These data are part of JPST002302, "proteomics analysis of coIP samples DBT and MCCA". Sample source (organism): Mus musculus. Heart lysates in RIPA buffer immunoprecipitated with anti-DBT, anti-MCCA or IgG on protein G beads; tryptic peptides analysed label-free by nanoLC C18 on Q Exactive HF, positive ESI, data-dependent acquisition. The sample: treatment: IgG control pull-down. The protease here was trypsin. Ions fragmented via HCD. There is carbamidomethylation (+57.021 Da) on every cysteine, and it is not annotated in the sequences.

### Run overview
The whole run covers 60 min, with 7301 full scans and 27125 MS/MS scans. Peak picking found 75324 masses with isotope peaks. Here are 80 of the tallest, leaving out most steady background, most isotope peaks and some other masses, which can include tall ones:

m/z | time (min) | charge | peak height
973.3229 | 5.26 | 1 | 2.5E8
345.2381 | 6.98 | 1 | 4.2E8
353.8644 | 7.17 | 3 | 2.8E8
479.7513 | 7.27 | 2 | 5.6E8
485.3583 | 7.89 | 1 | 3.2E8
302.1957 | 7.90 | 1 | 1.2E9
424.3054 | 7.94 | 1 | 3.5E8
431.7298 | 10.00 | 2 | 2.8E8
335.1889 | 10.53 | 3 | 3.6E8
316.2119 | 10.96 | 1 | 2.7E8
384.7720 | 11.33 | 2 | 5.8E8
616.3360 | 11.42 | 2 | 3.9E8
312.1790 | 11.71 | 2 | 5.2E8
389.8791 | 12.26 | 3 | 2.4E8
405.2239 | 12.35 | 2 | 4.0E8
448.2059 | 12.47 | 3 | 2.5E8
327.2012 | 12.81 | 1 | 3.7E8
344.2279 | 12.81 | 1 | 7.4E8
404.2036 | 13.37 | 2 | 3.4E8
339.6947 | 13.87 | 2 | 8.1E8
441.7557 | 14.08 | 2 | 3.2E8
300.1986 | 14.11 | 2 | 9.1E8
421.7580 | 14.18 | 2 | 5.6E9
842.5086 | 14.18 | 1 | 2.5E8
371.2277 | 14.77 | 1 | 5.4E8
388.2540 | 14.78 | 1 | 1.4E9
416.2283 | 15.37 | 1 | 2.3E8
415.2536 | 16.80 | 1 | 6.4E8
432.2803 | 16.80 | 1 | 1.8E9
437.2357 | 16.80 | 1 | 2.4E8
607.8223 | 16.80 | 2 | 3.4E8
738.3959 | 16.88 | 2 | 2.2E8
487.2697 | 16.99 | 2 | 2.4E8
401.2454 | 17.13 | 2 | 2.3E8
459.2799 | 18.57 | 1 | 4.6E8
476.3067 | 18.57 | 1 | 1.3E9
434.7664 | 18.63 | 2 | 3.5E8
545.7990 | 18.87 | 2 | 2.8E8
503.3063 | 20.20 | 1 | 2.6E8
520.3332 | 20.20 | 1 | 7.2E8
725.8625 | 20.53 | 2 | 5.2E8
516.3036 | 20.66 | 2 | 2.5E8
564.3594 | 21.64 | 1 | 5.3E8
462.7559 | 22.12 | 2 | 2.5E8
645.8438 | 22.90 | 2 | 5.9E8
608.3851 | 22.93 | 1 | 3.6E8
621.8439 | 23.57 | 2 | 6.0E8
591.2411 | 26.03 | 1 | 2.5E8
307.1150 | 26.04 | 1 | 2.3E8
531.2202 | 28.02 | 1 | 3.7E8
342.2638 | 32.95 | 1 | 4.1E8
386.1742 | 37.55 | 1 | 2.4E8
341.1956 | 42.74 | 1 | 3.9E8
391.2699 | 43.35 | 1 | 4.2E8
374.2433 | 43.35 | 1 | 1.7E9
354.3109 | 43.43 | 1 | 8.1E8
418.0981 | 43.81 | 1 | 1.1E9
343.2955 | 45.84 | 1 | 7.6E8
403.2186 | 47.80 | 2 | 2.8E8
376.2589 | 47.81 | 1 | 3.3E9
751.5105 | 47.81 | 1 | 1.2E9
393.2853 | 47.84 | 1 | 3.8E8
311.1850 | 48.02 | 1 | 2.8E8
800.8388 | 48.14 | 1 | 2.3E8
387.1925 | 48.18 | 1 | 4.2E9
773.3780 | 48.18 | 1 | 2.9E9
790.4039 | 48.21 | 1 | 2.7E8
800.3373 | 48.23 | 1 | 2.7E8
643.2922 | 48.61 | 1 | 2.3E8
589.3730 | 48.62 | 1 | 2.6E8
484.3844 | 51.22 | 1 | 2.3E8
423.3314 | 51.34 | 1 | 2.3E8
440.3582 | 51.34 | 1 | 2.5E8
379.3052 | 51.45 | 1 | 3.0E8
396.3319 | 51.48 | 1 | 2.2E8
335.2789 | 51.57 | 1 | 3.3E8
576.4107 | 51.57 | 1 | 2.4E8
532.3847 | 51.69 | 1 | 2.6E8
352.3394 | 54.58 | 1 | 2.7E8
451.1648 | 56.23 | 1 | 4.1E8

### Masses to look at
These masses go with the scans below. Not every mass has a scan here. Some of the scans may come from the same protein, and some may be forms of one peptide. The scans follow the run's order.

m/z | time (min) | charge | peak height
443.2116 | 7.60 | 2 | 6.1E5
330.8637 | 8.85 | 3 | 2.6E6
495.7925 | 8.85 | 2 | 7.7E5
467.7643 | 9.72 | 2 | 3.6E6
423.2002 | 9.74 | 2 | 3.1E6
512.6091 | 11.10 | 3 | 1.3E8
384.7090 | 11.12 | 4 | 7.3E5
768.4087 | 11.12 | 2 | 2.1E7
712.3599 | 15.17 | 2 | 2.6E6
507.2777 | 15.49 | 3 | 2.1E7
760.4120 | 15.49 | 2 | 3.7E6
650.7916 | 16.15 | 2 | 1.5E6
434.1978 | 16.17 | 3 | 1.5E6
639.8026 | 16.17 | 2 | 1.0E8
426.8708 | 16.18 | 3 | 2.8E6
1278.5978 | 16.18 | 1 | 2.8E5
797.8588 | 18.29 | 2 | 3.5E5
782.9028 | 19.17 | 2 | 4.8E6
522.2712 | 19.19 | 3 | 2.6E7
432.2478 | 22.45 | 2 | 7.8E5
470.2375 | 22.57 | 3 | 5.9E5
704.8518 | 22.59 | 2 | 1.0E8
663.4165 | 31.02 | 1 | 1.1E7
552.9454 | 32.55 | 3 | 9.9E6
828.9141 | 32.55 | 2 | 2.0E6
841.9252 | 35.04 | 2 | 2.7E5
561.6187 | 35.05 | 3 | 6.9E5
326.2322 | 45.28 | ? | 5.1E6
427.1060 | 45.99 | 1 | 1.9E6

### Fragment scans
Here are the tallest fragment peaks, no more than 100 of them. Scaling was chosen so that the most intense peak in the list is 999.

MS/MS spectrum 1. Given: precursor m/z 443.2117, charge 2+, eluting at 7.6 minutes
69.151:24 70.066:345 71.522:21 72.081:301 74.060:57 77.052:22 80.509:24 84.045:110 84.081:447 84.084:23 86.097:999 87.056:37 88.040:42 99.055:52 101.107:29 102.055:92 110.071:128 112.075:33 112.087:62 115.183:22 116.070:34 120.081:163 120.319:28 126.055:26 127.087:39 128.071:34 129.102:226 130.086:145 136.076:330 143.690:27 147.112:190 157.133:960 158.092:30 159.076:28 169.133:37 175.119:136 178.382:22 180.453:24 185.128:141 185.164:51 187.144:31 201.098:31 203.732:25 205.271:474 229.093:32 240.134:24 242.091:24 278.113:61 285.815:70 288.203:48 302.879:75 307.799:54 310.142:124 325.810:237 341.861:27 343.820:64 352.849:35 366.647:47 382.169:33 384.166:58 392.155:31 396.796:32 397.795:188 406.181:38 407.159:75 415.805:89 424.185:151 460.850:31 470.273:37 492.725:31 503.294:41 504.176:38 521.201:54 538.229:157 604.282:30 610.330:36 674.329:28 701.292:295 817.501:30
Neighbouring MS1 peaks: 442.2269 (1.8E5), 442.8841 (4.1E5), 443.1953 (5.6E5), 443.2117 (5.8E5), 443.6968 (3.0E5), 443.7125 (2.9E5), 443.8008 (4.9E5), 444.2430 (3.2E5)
Peptide: AIYNNM(+31.99)K
Estimated probability: 90%
Protein: Sarcoplasmic/endoplasmic reticulum calcium ATPase 2 (Atp2a2, O55143) (or a close relative)
Labelled peaks: y1 +K at 147.112, y2 +M(+31.99) at 310.142, y3 +N at 424.185, y4 +N at 538.229, y5 +Y at 701.292, b2 +AI at 185.128, y1-H2O at 129.102, y1-NH3 at 130.086, y3-NH3 at 407.159, y4-NH3 at 521.201, a2 at 157.133, int NN-CO at 201.098, int NN at 229.093, int YN at 278.113, int YNN at 392.155, immonium K-NH3 at 84.081, immonium L/I at 86.097, immonium N at 87.056, immonium K at 101.107, immonium Y at 136.076

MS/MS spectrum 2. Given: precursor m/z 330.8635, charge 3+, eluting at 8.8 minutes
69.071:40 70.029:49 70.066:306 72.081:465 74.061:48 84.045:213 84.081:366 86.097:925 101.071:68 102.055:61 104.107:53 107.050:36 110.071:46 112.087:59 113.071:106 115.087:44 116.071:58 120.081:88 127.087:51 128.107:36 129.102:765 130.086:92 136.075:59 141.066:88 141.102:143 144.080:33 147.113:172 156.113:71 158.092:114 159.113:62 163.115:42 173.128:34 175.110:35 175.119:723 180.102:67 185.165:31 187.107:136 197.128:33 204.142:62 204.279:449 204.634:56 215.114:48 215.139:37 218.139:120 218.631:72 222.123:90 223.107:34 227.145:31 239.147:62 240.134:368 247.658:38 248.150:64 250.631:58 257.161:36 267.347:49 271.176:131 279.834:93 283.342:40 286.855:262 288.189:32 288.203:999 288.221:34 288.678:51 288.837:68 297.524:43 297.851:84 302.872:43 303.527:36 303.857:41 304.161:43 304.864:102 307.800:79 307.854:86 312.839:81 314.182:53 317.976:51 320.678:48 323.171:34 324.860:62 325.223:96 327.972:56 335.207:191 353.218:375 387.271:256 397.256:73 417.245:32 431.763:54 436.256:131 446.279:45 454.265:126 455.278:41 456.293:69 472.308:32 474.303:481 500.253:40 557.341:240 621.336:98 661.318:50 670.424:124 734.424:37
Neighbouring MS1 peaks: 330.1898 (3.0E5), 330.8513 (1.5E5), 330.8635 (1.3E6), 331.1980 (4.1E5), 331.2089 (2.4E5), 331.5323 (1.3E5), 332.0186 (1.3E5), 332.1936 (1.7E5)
Peptide: QKIM(+15.99)SVIR
Estimated probability: 99%
Protein: Sarcoplasmic/endoplasmic reticulum calcium ATPase 2 (Atp2a2, O55143)
Labelled peaks: y1 +R at 175.119, y2 +I at 288.203, y3 +V at 387.271, y4 +S at 474.303, y5 +M(+15.99) at 621.336, y6 +I at 734.424, y7²⁺ +K at 431.763, b2 +QK at 257.161, y1-NH3 at 158.092, y2-NH3 at 271.176, y4-H2O at 456.293, y5-CH4SO at 557.341, y6-CH4SO at 670.424, b2-H2O at 239.147, b2-NH3 at 240.134, b2-H2O²⁺ at 120.081, b3-NH3 at 353.218, b4-NH3 at 500.253, b4-NH3²⁺ at 250.631, a1 at 101.071, precursor-H2O³⁺ at 324.860, int SV-CO at 159.113, int SV at 187.107, immonium V at 72.081, immonium Q-NH3 at 84.045, immonium K-NH3 at 84.081, immonium L/I at 86.097, immonium R-NH3 at 112.087

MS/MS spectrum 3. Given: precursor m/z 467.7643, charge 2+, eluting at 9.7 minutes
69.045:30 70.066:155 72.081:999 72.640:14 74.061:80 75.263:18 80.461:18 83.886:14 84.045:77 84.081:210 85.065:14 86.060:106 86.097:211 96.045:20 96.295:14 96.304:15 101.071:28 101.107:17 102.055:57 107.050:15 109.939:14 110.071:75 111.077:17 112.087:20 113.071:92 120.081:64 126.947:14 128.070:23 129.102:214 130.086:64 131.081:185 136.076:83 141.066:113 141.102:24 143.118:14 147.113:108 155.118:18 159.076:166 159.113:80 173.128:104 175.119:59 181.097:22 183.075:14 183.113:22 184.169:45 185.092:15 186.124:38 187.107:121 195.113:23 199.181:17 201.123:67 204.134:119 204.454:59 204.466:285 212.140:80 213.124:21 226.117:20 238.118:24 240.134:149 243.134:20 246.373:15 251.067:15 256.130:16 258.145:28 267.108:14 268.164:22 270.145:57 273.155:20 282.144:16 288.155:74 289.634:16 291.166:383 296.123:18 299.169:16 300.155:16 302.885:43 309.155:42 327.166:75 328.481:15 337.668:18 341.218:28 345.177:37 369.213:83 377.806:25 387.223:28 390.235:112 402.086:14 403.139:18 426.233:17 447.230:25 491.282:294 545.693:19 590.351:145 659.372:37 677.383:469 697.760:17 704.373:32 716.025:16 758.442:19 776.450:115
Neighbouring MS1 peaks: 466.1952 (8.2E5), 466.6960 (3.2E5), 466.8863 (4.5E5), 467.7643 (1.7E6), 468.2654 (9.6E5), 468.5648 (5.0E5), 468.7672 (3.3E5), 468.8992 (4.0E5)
Peptide: GTVSVTVSGK
Estimated probability: 99%
Protein: Plasminogen (Plg, P20918)
Labelled peaks: y1 +K at 147.113, y2 +G at 204.134, y3 +S at 291.166, y4 +V at 390.235, y5 +T at 491.282, y6 +V at 590.351, y7 +S at 677.383, y8 +V at 776.450, b2 +GT at 159.076, b3 +V at 258.145, b4 +S at 345.177, y1-H2O at 129.102, y1-NH3 at 130.086, y2-H2O at 186.124, y2-NH3 at 187.107, y3-H2O at 273.155, y7-H2O at 659.372, y8-H2O at 758.442, b2-H2O at 141.066, b3-H2O at 240.134, b4-H2O at 327.166, b5-H2O at 426.233, a2 at 131.081, int TV-CO at 173.128, int TV-H2O at 183.113, int TV at 201.123, int TVS-H2O at 270.145, int TVS at 288.155, int TVSV at 387.223, immonium V at 72.081, immonium T at 74.061, immonium K-NH3 at 84.081, immonium K at 101.107

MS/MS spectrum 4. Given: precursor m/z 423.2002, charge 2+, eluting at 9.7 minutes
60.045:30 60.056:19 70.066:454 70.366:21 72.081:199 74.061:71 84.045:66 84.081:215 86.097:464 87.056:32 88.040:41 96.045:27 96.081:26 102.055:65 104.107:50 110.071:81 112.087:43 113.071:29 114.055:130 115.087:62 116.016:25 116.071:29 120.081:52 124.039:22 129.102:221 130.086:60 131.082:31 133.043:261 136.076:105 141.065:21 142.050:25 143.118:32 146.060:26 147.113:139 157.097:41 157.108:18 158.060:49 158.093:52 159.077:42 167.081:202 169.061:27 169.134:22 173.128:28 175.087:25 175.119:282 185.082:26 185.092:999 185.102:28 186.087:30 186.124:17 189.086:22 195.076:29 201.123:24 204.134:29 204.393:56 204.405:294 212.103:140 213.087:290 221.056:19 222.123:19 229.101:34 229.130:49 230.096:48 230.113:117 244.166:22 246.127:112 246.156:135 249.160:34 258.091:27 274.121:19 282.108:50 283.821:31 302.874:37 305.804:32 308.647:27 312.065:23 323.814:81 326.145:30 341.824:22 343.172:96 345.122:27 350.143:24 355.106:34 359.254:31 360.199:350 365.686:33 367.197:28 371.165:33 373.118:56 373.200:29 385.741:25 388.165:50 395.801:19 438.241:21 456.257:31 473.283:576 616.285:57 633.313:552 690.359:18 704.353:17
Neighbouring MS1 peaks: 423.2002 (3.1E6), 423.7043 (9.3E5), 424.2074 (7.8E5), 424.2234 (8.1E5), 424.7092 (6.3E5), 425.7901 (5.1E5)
Peptide: (+26.02)-DACLNAR
Estimated probability: 85%
Protein: Sarcoplasmic/endoplasmic reticulum calcium ATPase 2 (Atp2a2, O55143)
Labelled peaks: y1 +R at 175.119, y2 +A at 246.156, y3 +N at 360.199, y4 +L at 473.283, y5 +C at 633.313, y6 +A at 704.353, b1 +(+26.02)-D at 142.050, b2 +A at 213.087, b3 +C at 373.118, y1-H2O at 157.108, y1-NH3 at 158.093, y2-NH3 at 229.130, y3-NH3 at 343.172, y4-NH3 at 456.257, y5-NH3 at 616.285, y5-NH3²⁺ at 308.647, b2-H2O at 195.076, b3-H2O at 355.106, a1 at 114.055, a2 at 185.092, a3 at 345.122, int NA at 186.087, int CL-CO at 246.127, int CL at 274.121, int CLN at 388.165, immonium L/I at 86.097, immonium N at 87.056, immonium D at 88.040, immonium R-NH3 at 112.087, immonium C(cam) at 133.043

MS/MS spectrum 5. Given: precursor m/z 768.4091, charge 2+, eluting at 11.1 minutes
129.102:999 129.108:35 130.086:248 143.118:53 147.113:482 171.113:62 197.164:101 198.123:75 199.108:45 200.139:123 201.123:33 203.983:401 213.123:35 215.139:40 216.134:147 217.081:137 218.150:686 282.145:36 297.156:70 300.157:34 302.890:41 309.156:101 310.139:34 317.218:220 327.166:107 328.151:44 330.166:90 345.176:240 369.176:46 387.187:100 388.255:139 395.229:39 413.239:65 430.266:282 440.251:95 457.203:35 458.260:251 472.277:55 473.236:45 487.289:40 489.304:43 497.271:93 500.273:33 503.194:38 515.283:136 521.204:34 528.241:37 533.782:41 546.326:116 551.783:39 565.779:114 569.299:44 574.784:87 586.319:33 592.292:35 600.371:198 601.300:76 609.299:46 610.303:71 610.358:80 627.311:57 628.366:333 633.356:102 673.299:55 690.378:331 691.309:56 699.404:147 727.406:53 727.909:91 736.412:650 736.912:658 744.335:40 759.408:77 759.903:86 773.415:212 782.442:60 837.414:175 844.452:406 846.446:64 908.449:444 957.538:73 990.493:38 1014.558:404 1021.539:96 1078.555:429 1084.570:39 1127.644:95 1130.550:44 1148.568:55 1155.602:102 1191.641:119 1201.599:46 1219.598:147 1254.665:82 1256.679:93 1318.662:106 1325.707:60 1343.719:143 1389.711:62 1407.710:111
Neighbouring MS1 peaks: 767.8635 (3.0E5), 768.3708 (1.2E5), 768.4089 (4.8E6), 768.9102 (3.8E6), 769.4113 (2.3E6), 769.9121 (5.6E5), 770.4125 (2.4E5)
Peptide: KSEIGIAM(+15.99)GSGTAVAK
Estimated probability: 99%
Protein: Sarcoplasmic/endoplasmic reticulum calcium ATPase 2 (Atp2a2, O55143)
Labelled peaks: y1 +K at 147.113, y2 +A at 218.150, y3 +V at 317.218, y4 +A at 388.255, y5 +T at 489.304, y6 +G at 546.326, y7 +S at 633.356, y8 +G at 690.378, y9 +M(+15.99) at 837.414, y10 +A at 908.449, y11 +I at 1021.539, y12 +G at 1078.555, y13 +I at 1191.641, y15 +SE at 1407.710, b2 +KS at 216.134, b3 +E at 345.176, b4 +I at 458.260, b5 +G at 515.283, b6 +I at 628.366, b7 +A at 699.404, b8 +M(+15.99) at 846.446, b10 +GS at 990.493, b12 +GT at 1148.568, b12²⁺ at 574.784, b13 +A at 1219.598, b13²⁺ at 610.303, b14 +V at 1318.662, b15 +A at 1389.711, y1-H2O at 129.102, y1-NH3 at 130.086, y2-H2O at 200.139, y2-NH3 at 201.123, y5-NH3 at 472.277, y9-CH4SO at 773.415, y10-CH4SO at 844.452, y11-CH4SO at 957.538, y12-CH4SO at 1014.558, y13-CH4SO at 1127.644, y14-CH4SO at 1256.679, y15-CH4SO at 1343.719, b2-H2O at 198.123, b2-NH3 at 199.108, b3-H2O at 327.166, b3-NH3 at 328.151, b4-H2O at 440.251, b5-H2O at 497.271, b6-H2O at 610.358, b8-CH4SO at 782.442, b12-CH4SO at 1084.570, b12-H2O at 1130.550, b12-H2O²⁺ at 565.779, b13-CH4SO at 1155.602, b13-H2O²⁺ at 601.300, b14-CH4SO at 1254.665, b15-CH4SO at 1325.707, a4 at 430.266, a5 at 487.289, a6 at 600.371, precursor-CH4SO²⁺ at 736.412, precursor-H2O²⁺ at 759.408, int IG-CO at 143.118, int IG at 171.113, int SE at 217.081, int EIG-H2O at 282.145, int EIG at 300.157, int SEI at 330.166, int SEIG at 387.187, int EIGI at 413.239, precursor-CH4SO²⁺ isotope at 736.912, precursor-H2O²⁺ isotope at 759.903

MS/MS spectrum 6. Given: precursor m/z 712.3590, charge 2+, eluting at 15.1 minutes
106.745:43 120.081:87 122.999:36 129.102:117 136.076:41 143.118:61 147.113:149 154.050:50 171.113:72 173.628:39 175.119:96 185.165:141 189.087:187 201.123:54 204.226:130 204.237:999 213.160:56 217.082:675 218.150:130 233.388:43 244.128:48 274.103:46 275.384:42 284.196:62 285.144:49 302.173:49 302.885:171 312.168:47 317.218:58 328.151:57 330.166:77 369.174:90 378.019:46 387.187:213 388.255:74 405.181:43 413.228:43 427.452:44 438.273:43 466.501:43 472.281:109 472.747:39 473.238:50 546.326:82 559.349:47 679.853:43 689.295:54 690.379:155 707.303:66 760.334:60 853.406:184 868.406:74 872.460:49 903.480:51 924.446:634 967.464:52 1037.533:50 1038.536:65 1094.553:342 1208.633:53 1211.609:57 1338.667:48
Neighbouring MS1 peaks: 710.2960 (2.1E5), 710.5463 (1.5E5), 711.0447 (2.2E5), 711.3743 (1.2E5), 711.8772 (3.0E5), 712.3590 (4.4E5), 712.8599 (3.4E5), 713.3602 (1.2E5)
Compared with scan 5, the neutral mass is about 112.10 Da lighter. The peaks in common include scan 5's y1, y2, y3, y4, y6 and y8.
Peptide: SEIGIAM(+31.99)GSGTAVAK
Estimated probability: 90%
Protein: Sarcoplasmic/endoplasmic reticulum calcium ATPase 2 (Atp2a2, O55143)
Labelled peaks: y1 +K at 147.113, y2 +A at 218.150, y3 +V at 317.218, y4 +A at 388.255, y6 +GT at 546.326, y8 +GS at 690.379, y9 +M(+31.99) at 853.406, y10 +A at 924.446, y11 +I at 1037.533, y12 +G at 1094.553, b2 +SE at 217.082, b3 +I at 330.166, b4 +G at 387.187, y1-H2O at 129.102, y2-NH3 at 201.123, y5-NH3 at 472.281, b4-H2O at 369.174, a2 at 189.087, a3 at 302.173, int IG-CO at 143.118, int IG at 171.113, int IGI at 284.196, int GIAM(+31.99) at 405.181

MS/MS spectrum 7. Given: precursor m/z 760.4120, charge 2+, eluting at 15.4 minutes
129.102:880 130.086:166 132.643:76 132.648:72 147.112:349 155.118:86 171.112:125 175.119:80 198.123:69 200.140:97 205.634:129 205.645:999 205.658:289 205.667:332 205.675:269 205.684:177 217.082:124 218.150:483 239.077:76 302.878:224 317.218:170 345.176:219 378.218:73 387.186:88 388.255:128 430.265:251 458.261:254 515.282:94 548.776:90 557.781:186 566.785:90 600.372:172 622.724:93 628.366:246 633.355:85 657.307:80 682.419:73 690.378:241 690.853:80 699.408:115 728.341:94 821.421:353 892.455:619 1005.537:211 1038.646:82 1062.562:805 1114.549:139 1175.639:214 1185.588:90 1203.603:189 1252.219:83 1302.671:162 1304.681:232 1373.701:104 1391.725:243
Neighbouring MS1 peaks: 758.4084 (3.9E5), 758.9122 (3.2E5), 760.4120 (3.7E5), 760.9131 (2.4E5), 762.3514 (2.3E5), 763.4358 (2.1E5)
Relative to scan 5, the neutral mass is about 15.99 Da lighter. Recurring here: scan 5's b6, b7, y1, y2, y3, y4, y7 and y8. Shifted by that mass, divided by the ion's charge: scan 5's b12²⁺ to 566.785, b13 to 1203.603, b14 to 1302.671, b15 to 1373.701, y9 to 821.421.
Peptide: KSEIGIAMGSGTAVAK
Estimated probability: 99%
Protein: Sarcoplasmic/endoplasmic reticulum calcium ATPase 2 (Atp2a2, O55143)
Labelled peaks: y1 +K at 147.112, y2 +A at 218.150, y3 +V at 317.218, y4 +A at 388.255, y7 +SGT at 633.355, y8 +G at 690.378, y9 +M at 821.421, y10 +A at 892.455, y11 +I at 1005.537, y12 +G at 1062.562, y13 +I at 1175.639, y14 +E at 1304.681, y15 +S at 1391.725, b3 +KSE at 345.176, b4 +I at 458.261, b5 +G at 515.282, b6 +I at 628.366, b7 +A at 699.408, b12²⁺ at 566.785, b13 +A at 1203.603, b14 +V at 1302.671, b15 +A at 1373.701, y1-H2O at 129.102, y1-NH3 at 130.086, y2-H2O at 200.140, b2-H2O at 198.123, b12-H2O at 1114.549, b12-H2O²⁺ at 557.781, b13-H2O at 1185.588, a4 at 430.265, a6 at 600.372, int IG at 171.112, int SE at 217.082, int SEIG at 387.186

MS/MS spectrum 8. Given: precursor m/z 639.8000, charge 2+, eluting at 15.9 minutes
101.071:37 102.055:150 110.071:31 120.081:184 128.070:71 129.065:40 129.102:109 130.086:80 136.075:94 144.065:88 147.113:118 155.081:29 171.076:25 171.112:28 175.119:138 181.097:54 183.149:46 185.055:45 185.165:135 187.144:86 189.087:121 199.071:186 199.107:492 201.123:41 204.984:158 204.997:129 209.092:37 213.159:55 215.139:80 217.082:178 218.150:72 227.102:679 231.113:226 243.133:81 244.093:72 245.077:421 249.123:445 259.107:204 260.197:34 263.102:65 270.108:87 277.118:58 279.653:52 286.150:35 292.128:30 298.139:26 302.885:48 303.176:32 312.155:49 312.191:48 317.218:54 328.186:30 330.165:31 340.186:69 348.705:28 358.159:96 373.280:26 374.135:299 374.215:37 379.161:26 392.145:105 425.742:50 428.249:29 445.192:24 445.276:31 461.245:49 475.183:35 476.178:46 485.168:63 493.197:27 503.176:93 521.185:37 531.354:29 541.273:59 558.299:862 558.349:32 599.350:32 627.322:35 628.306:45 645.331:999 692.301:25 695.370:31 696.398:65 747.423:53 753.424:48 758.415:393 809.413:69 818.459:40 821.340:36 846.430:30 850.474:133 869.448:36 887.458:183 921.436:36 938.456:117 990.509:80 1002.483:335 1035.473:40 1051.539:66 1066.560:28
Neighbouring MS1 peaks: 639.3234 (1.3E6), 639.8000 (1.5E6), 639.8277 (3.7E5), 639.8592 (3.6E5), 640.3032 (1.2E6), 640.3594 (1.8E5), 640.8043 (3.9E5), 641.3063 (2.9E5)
Peptide: EFDELSPSAQR
Estimated probability: 99%
Protein: Sarcoplasmic/endoplasmic reticulum calcium ATPase 2 (Atp2a2, O55143)
Labelled peaks: y1 +R at 175.119, y2 +Q at 303.176, y3 +A at 374.215, y4 +S at 461.245, y5 +P at 558.299, y5²⁺ at 279.653, y6 +S at 645.331, y7 +L at 758.415, y8 +E at 887.458, y9 +D at 1002.483, b2 +EF at 277.118, b3 +D at 392.145, b4 +E at 521.185, y2-NH3 at 286.150, y5-NH3 at 541.273, y6-H2O at 627.322, y6-NH3 at 628.306, y8-H2O at 869.448, b2-H2O at 259.107, b3-H2O at 374.135, b4-H2O at 503.176, a1 at 102.055, a2 at 249.123, int LS at 201.123, int EL-CO at 215.139, int DE-CO at 217.082, int EL at 243.133, int DE at 245.077, int FD at 263.102, int ELS-H2O at 312.155, int ELS at 330.165, int DEL at 358.159, int DELS at 445.192, immonium Q at 101.071, immonium F at 120.081

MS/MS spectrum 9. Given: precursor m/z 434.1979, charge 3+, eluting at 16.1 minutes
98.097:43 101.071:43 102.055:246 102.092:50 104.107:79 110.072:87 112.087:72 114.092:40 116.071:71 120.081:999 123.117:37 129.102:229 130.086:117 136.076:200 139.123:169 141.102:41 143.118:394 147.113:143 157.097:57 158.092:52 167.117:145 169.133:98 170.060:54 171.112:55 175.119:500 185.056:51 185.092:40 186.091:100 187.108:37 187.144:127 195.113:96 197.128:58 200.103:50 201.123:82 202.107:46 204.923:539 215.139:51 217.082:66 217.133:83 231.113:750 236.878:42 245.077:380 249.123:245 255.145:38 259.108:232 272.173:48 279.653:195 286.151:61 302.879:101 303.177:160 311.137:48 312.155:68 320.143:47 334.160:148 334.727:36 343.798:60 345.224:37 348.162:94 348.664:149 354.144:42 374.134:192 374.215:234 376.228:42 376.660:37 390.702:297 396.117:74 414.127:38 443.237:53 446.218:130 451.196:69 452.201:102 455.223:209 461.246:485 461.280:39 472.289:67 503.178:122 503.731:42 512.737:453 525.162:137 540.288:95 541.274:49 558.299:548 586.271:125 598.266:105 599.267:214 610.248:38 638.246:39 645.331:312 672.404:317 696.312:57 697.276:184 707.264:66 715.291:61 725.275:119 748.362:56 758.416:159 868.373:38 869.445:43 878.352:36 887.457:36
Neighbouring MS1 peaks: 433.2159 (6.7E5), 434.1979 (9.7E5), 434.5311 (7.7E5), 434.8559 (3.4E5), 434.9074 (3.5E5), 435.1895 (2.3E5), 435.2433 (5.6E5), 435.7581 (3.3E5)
Relative to scan 8, this peptide measures about 21.99 Da heavier. Recurring here: scan 8's y2, y3, y4, y5, y5²⁺, y6, y7 and y8. Moved by the same mass: scan 8's b3 to 414.127.
Peptide: EFDELSPSAQR + a sodium ion in place of a proton (+21.982 Da) (site open)
Estimated probability: 90%
Protein: Sarcoplasmic/endoplasmic reticulum calcium ATPase 2 (Atp2a2, O55143)
Labelled peaks: y1 +R at 175.119, y2 +Q at 303.177, y3 +A at 374.215, y4 +S at 461.246, y5 +P at 558.299, y5²⁺ at 279.653, y6 +S at 645.331, y7 +L at 758.416, y8 +E at 887.457, y9²⁺ +D(+21.98) at 512.737, y10²⁺ +F at 586.271, b3 +EFD(+21.98) at 414.127, y1-NH3 at 158.092, y2-NH3 at 286.151, y4-H2O at 443.237, y5-H2O at 540.288, y5-NH3 at 541.274, y8-H2O at 869.445, y9-H2O²⁺ at 503.731, b2-H2O at 259.108, b3-H2O at 396.117, b4-H2O at 525.162, b5-H2O at 638.246, b6-H2O at 725.275, a1 at 102.055, a2 at 249.123, int SP-CO at 157.097, int SP at 185.092, int AQ at 200.103, int LS at 201.123, immonium Q at 101.071, immonium R-NH3 at 112.087, immonium F at 120.081

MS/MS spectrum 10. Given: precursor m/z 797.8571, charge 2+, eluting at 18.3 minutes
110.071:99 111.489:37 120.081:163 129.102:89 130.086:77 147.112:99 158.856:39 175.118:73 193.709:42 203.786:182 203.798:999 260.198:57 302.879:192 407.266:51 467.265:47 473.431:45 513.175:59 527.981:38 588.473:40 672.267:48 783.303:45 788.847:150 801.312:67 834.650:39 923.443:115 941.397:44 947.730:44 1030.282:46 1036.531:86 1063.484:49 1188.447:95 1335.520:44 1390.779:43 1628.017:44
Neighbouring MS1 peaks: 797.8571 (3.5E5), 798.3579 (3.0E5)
Peptide: EEM(+31.99)HLEDSANFIK
Estimated probability: 85%
Protein: Sarcoplasmic/endoplasmic reticulum calcium ATPase 2 (Atp2a2, O55143)
Labelled peaks: y1 +K at 147.112, y2 +I at 260.198, y3 +F at 407.266, y8 at 923.443, y9 +L at 1036.531, b5 at 672.267, b6 +E at 801.312, b10 at 1188.447, b11 +F at 1335.520, y1-H2O at 129.102, y1-NH3 at 130.086, b6-H2O at 783.303, precursor-H2O²⁺ at 788.847, immonium H at 110.071, immonium F at 120.081

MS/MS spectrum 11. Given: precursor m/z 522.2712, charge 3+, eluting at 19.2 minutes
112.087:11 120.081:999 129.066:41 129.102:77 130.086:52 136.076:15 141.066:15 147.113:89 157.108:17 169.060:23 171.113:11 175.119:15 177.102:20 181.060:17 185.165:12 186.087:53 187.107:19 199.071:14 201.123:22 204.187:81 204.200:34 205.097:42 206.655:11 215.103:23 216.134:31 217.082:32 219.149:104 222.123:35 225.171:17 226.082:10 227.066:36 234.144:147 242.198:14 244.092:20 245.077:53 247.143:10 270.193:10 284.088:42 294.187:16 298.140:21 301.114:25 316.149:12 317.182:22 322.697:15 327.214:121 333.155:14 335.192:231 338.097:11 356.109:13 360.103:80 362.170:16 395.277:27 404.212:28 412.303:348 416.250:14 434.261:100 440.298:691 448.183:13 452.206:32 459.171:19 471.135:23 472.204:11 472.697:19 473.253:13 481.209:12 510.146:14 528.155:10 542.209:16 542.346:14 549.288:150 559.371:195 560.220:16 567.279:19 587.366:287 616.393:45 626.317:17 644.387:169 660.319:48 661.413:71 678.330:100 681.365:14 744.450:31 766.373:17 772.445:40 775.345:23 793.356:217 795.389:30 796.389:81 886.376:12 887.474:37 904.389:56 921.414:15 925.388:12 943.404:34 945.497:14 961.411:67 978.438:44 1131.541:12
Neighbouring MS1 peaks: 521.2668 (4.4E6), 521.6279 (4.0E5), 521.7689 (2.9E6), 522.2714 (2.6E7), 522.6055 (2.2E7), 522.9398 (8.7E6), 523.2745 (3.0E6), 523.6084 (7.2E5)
Peptide: RIGIFGQDEDVTSK
Estimated probability: 99%
Protein: Sarcoplasmic/endoplasmic reticulum calcium ATPase 2 (Atp2a2, O55143)
Labelled peaks: y1 +K at 147.113, y2 +S at 234.144, y3 +T at 335.192, y4 +V at 434.261, y5 +D at 549.288, y6 +E at 678.330, y7 +D at 793.356, y8 +Q at 921.414, y9 +G at 978.438, b2 +RI at 270.193, b3 +G at 327.214, b4 +I at 440.298, b5 +F at 587.366, b5²⁺ at 294.187, b6 +G at 644.387, b6²⁺ at 322.697, b7 +Q at 772.445, b8 +D at 887.474, b10 +ED at 1131.541, y1-H2O at 129.102, y1-NH3 at 130.086, y2-H2O at 216.134, y3-H2O at 317.182, y4-H2O at 416.250, y6-H2O at 660.319, y7-H2O at 775.345, y8-NH3 at 904.389, y8-H2O²⁺ at 452.206, y9-NH3 at 961.411, y9-NH3²⁺ at 481.209, a2 at 242.198, a4 at 412.303, a5 at 559.371, a6 at 616.393, a7 at 744.450, int IG at 171.113, int FG-CO at 177.102, int GQ at 186.087, int DV-CO at 187.107, int VT at 201.123, int FG at 205.097, int DV at 215.103, int DE-CO at 217.082, int DE-H2O at 227.066, int QD at 244.092, int DE at 245.077, int DVT-H2O at 298.140, int GQD at 301.114, int DVT at 316.149, int FGQ at 333.155, int DED at 360.103, int FGQD at 448.183, int DEDV at 459.171, immonium R-NH3 at 112.087, immonium F at 120.081

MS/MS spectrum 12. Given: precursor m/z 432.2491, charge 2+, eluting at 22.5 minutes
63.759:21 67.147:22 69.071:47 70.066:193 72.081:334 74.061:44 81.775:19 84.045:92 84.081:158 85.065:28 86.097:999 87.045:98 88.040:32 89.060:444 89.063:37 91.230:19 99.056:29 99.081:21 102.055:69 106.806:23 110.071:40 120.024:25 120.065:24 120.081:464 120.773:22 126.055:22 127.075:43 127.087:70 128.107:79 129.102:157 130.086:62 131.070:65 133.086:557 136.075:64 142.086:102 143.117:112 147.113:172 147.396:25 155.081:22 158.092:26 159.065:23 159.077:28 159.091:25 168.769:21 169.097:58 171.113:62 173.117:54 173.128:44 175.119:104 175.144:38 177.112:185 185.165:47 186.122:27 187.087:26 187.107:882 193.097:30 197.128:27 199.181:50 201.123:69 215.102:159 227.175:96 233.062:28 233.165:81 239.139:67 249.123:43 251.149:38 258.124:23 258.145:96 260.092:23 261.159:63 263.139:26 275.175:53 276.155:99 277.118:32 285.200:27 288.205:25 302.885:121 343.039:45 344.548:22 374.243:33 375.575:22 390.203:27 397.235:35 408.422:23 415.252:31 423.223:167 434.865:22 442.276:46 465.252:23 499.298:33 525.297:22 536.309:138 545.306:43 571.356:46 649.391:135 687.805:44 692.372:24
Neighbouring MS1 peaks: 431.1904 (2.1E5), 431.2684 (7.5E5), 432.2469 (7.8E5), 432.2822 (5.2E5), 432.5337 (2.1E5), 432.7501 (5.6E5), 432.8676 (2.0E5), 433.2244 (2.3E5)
Peptide: DVILFEK
Estimated probability: 85%
Protein: Plasminogen (Plg, P20918)
Labelled peaks: y1 +K at 147.113, y2 +E at 276.155, y3 +F at 423.223, y4 +L at 536.309, y5 +I at 649.391, b2 +DV at 215.102, y1-H2O at 129.102, y1-NH3 at 130.086, y2-H2O at 258.145, a1 at 88.040, a2 at 187.107, int IL-CO at 199.181, int IL at 227.175, int LF-CO at 233.165, int FE-CO at 249.123, int LF at 261.159, int FE at 277.118, int ILF at 374.243, int LFE at 390.203, immonium V at 72.081, immonium E-H2O at 84.045, immonium K-NH3 at 84.081, immonium L/I at 86.097, immonium E at 102.055, immonium F at 120.081

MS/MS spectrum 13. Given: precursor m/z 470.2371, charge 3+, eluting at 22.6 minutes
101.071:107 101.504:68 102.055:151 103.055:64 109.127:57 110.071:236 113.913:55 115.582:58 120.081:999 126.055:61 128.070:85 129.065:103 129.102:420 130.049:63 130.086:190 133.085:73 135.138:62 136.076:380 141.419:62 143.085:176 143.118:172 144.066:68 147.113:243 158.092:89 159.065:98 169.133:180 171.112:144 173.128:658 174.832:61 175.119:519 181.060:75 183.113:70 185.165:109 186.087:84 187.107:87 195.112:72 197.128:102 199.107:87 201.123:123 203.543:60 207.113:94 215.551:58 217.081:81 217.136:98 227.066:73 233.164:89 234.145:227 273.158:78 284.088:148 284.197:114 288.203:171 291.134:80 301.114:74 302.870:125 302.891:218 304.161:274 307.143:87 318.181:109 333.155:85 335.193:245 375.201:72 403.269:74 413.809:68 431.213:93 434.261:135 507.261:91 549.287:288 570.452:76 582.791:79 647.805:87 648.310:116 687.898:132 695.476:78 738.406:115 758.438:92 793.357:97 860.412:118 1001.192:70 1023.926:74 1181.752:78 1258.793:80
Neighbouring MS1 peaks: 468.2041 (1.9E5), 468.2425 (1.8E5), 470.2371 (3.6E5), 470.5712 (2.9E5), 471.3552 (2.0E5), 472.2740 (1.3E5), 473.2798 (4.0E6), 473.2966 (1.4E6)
Compared with scan 11, this peptide measures about 156.10 Da lighter. Recurring here: that scan's y1, y2, y3, y4, y5 and y7. Moved by the same mass: that scan's b3 to 171.112 (b2 here), b4 to 284.197 (b3 here).
Peptide: IGIFGQDEDVTSK
Estimated probability: 99%
Protein: Sarcoplasmic/endoplasmic reticulum calcium ATPase 2 (Atp2a2, O55143)
Labelled peaks: y1 +K at 147.113, y2 +S at 234.145, y3 +T at 335.193, y4 +V at 434.261, y5 +D at 549.287, y7 +DE at 793.357, y12²⁺ at 648.310, b2 +IG at 171.112, b3 +I at 284.197, b8 at 860.412, y1-H2O at 129.102, y1-NH3 at 130.086, a2 at 143.118, int GQD at 301.114, int GIF at 318.181, int FGQ at 333.155, int GIFG at 375.201, immonium Q at 101.071, immonium E at 102.055, immonium F at 120.081

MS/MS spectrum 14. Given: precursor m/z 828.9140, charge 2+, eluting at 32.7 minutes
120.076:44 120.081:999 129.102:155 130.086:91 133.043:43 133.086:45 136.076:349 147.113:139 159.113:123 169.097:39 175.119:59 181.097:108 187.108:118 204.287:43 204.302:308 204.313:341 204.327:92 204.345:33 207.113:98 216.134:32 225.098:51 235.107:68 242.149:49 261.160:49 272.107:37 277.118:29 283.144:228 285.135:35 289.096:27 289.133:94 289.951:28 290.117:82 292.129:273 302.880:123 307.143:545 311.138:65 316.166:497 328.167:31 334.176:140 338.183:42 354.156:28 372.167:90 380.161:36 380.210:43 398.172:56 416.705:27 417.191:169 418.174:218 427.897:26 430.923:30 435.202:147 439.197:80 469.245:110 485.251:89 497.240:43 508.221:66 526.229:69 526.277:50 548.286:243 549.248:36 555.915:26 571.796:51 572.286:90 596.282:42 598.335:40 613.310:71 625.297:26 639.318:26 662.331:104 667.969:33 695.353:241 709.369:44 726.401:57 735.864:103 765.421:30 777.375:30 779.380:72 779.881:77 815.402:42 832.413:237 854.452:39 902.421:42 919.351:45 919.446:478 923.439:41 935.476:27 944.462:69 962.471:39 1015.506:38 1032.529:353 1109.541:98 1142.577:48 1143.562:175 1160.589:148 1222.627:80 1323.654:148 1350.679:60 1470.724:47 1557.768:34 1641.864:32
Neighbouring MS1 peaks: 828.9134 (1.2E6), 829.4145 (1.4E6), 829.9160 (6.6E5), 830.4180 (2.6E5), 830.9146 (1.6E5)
Peptide: VSFYQLSHFLQCK
Estimated probability: 99%
Protein: Sarcoplasmic/endoplasmic reticulum calcium ATPase 2 (Atp2a2, O55143)
Labelled peaks: y1 +K at 147.113, y2 +C at 307.143, y3 +Q at 435.202, y4 +L at 548.286, y5 +F at 695.353, y6 +H at 832.413, y7 +S at 919.446, y8 +L at 1032.529, y9 +Q at 1160.589, y10 +Y at 1323.654, y10²⁺ at 662.331, y11 +F at 1470.724, y11²⁺ at 735.864, y12²⁺ +S at 779.380, b2 +VS at 187.108, b3 +F at 334.176, b4 +Y at 497.240, b5 +Q at 625.297, b8 +LSH at 962.471, b9 +F at 1109.541, b10 +L at 1222.627, b11 +Q at 1350.679, y1-H2O at 129.102, y1-NH3 at 130.086, y2-H2O at 289.133, y2-NH3 at 290.117, y3-H2O at 417.191, y3-NH3 at 418.174, y7-NH3 at 902.421, y8-NH3 at 1015.506, y9-H2O at 1142.577, y9-NH3 at 1143.562, y9-H2O²⁺ at 571.796, y9-NH3²⁺ at 572.286, b2-H2O at 169.097, b3-H2O at 316.166, b8-H2O at 944.462, a2 at 159.113, a4 at 469.245, int SF-CO at 207.113, int SH at 225.098, int SF at 235.107, int QL at 242.149, int FL at 261.160, int FY-CO at 283.144, int HF at 285.135, int QC at 289.096, int YQ at 292.129, int FY at 311.138, int LSH at 338.183, int SHF-H2O at 354.156, int SHF at 372.167, int SFY-H2O at 380.161, int SFY at 398.172, int FYQ at 439.197, int LSHF at 485.251, int SFYQ at 526.229, int HFLQ at 526.277, int FLQC at 549.248, immonium F at 120.081, immonium C(cam) at 133.043, immonium Y at 136.076, y12²⁺ isotope at 779.881

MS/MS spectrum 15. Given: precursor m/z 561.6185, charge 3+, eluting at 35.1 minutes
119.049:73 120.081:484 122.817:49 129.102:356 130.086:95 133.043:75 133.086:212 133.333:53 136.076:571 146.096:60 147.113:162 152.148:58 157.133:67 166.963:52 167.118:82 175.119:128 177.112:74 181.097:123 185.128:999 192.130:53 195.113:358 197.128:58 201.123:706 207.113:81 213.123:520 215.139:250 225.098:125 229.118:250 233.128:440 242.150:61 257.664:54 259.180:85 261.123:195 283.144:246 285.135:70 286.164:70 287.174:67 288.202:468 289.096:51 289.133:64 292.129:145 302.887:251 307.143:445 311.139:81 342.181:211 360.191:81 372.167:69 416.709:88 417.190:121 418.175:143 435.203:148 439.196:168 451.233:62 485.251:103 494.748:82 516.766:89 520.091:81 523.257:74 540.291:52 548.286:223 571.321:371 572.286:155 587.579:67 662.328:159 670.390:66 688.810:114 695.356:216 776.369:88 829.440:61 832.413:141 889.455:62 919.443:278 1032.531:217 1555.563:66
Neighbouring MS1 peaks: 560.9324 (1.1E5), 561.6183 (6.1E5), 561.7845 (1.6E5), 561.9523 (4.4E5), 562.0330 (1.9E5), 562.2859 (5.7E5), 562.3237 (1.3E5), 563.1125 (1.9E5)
Compared with scan 14, the neutral mass is about 26.02 Da heavier. Recurring here: that scan's y2, y3, y4, y5, y6, y7, y8 and y10²⁺. Moved by the same mass: that scan's b2 to 213.123, b3 to 360.191, b4 to 523.257.
Peptide: (+26.02)-VSFYQLSHFLQCK
Estimated probability: 85%
Protein: Sarcoplasmic/endoplasmic reticulum calcium ATPase 2 (Atp2a2, O55143)
Labelled peaks: y1 +K at 147.113, y2 +C at 307.143, y3 +Q at 435.203, y4 +L at 548.286, y5 +F at 695.356, y6 +H at 832.413, y6²⁺ at 416.709, y7 +S at 919.443, y8 +L at 1032.531, y8²⁺ at 516.766, y10²⁺ +YQ at 662.328, b2 +(+26.02)-VS at 213.123, b3 +F at 360.191, b4 +Y at 523.257, b8²⁺ at 494.748, y1-H2O at 129.102, y1-NH3 at 130.086, y2-H2O at 289.133, y3-H2O at 417.190, y3-NH3 at 418.175, y9-NH3²⁺ at 572.286, b2-H2O at 195.113, b3-H2O at 342.181, a2 at 185.128, int LS at 201.123, int SH at 225.098, int QL at 242.150, int FY-CO at 283.144, int HF at 285.135, int QC at 289.096, int YQ at 292.129, int FY at 311.139, int SHF at 372.167, int FYQ at 439.196, int LSHF at 485.251, immonium F at 120.081, immonium C(cam) at 133.043, immonium Y at 136.076

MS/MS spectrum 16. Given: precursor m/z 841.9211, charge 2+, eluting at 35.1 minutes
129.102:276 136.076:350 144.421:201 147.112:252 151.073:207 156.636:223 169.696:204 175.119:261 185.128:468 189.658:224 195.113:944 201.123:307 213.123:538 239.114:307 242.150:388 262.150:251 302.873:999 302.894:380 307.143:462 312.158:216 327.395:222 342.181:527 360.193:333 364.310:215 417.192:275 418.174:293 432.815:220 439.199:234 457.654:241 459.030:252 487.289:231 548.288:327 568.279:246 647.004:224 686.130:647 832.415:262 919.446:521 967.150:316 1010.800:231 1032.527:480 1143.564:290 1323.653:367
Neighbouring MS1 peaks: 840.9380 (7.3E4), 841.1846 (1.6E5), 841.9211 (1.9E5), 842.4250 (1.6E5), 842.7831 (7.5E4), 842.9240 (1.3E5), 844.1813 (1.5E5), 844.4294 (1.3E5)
The same neutral mass as scan 15, at another charge and at about the same time. Shared peaks include that scan's b2, b3, y1, y2, y4, y6, y7 and y8.
Peptide: (+26.02)-VSFYQLSHFLQCK
Estimated probability: 85%
Protein: Sarcoplasmic/endoplasmic reticulum calcium ATPase 2 (Atp2a2, O55143)
Labelled peaks: y1 +K at 147.112, y2 +C at 307.143, y4 +LQ at 548.288, y6 +HF at 832.415, y7 +S at 919.446, y8 +L at 1032.527, y10 +YQ at 1323.653, b2 +(+26.02)-VS at 213.123, b3 +F at 360.193, b9²⁺ at 568.279, y1-H2O at 129.102, y3-H2O at 417.192, y3-NH3 at 418.174, y9-NH3 at 1143.564, b2-H2O at 195.113, b3-H2O at 342.181, a2 at 185.128, int LS at 201.123, int QL at 242.150, int FYQ at 439.199, immonium Y at 136.076

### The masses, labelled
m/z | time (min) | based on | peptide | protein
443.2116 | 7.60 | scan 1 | AIYNNM(+31.99)K | Atp2a2 (or a close relative)
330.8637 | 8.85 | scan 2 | QKIM(+15.99)SVIR | Atp2a2
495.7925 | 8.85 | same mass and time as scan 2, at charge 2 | QKIM(+15.99)SVIR | Atp2a2
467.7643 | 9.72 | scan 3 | GTVSVTVSGK | Plg
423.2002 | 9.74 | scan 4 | (+26.02)-DACLNAR | Atp2a2
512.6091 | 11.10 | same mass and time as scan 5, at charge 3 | KSEIGIAM(+15.99)GSGTAVAK | Atp2a2
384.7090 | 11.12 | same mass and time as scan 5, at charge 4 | KSEIGIAM(+15.99)GSGTAVAK | Atp2a2
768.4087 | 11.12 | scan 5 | KSEIGIAM(+15.99)GSGTAVAK | Atp2a2
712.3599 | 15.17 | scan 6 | SEIGIAM(+31.99)GSGTAVAK | Atp2a2
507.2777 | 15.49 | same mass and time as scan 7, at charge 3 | KSEIGIAMGSGTAVAK | Atp2a2
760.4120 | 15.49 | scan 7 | KSEIGIAMGSGTAVAK | Atp2a2
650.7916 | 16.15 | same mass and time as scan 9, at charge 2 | EFDELSPSAQR and a sodium ion in place of a proton (+21.982 Da), position not fixed by the fragments | Atp2a2
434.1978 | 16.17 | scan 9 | EFDELSPSAQR with a sodium ion in place of a proton (+21.982 Da); the site is not settled | Atp2a2
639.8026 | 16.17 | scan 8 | EFDELSPSAQR | Atp2a2
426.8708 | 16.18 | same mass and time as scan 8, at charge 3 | EFDELSPSAQR | Atp2a2
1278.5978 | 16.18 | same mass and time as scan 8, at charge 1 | EFDELSPSAQR | Atp2a2
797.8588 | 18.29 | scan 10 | EEM(+31.99)HLEDSANFIK | Atp2a2
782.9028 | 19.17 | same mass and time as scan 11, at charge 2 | RIGIFGQDEDVTSK | Atp2a2
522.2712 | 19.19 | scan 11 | RIGIFGQDEDVTSK | Atp2a2
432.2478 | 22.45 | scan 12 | DVILFEK | Plg
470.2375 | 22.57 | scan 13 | IGIFGQDEDVTSK | Atp2a2
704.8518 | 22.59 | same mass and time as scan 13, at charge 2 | IGIFGQDEDVTSK | Atp2a2
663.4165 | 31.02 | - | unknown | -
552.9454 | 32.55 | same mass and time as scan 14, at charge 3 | VSFYQLSHFLQCK | Atp2a2
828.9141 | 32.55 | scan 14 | VSFYQLSHFLQCK | Atp2a2
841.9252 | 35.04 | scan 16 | (+26.02)-VSFYQLSHFLQCK | Atp2a2
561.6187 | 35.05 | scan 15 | (+26.02)-VSFYQLSHFLQCK | Atp2a2
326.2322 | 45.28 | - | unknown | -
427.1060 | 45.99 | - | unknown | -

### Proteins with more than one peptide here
- Scans 1, 2, 4, 5, 6, 7, 8, 9, 10, 11, 13, 14, 15 and 16: 10 peptides of Sarcoplasmic/endoplasmic reticulum calcium ATPase 2 (Atp2a2, O55143). These scans cover residues 542-549, 573-585, 637-650, 656-673, 712-727, 751-757 and 864-876 of its 1044 residues. 1 of the peptides could also come from a close relative.
- Scans 3 and 12: 2 peptides of Plasminogen (Plg, P20918). These scans cover residues 90-96 and 285-294 of its 812 residues.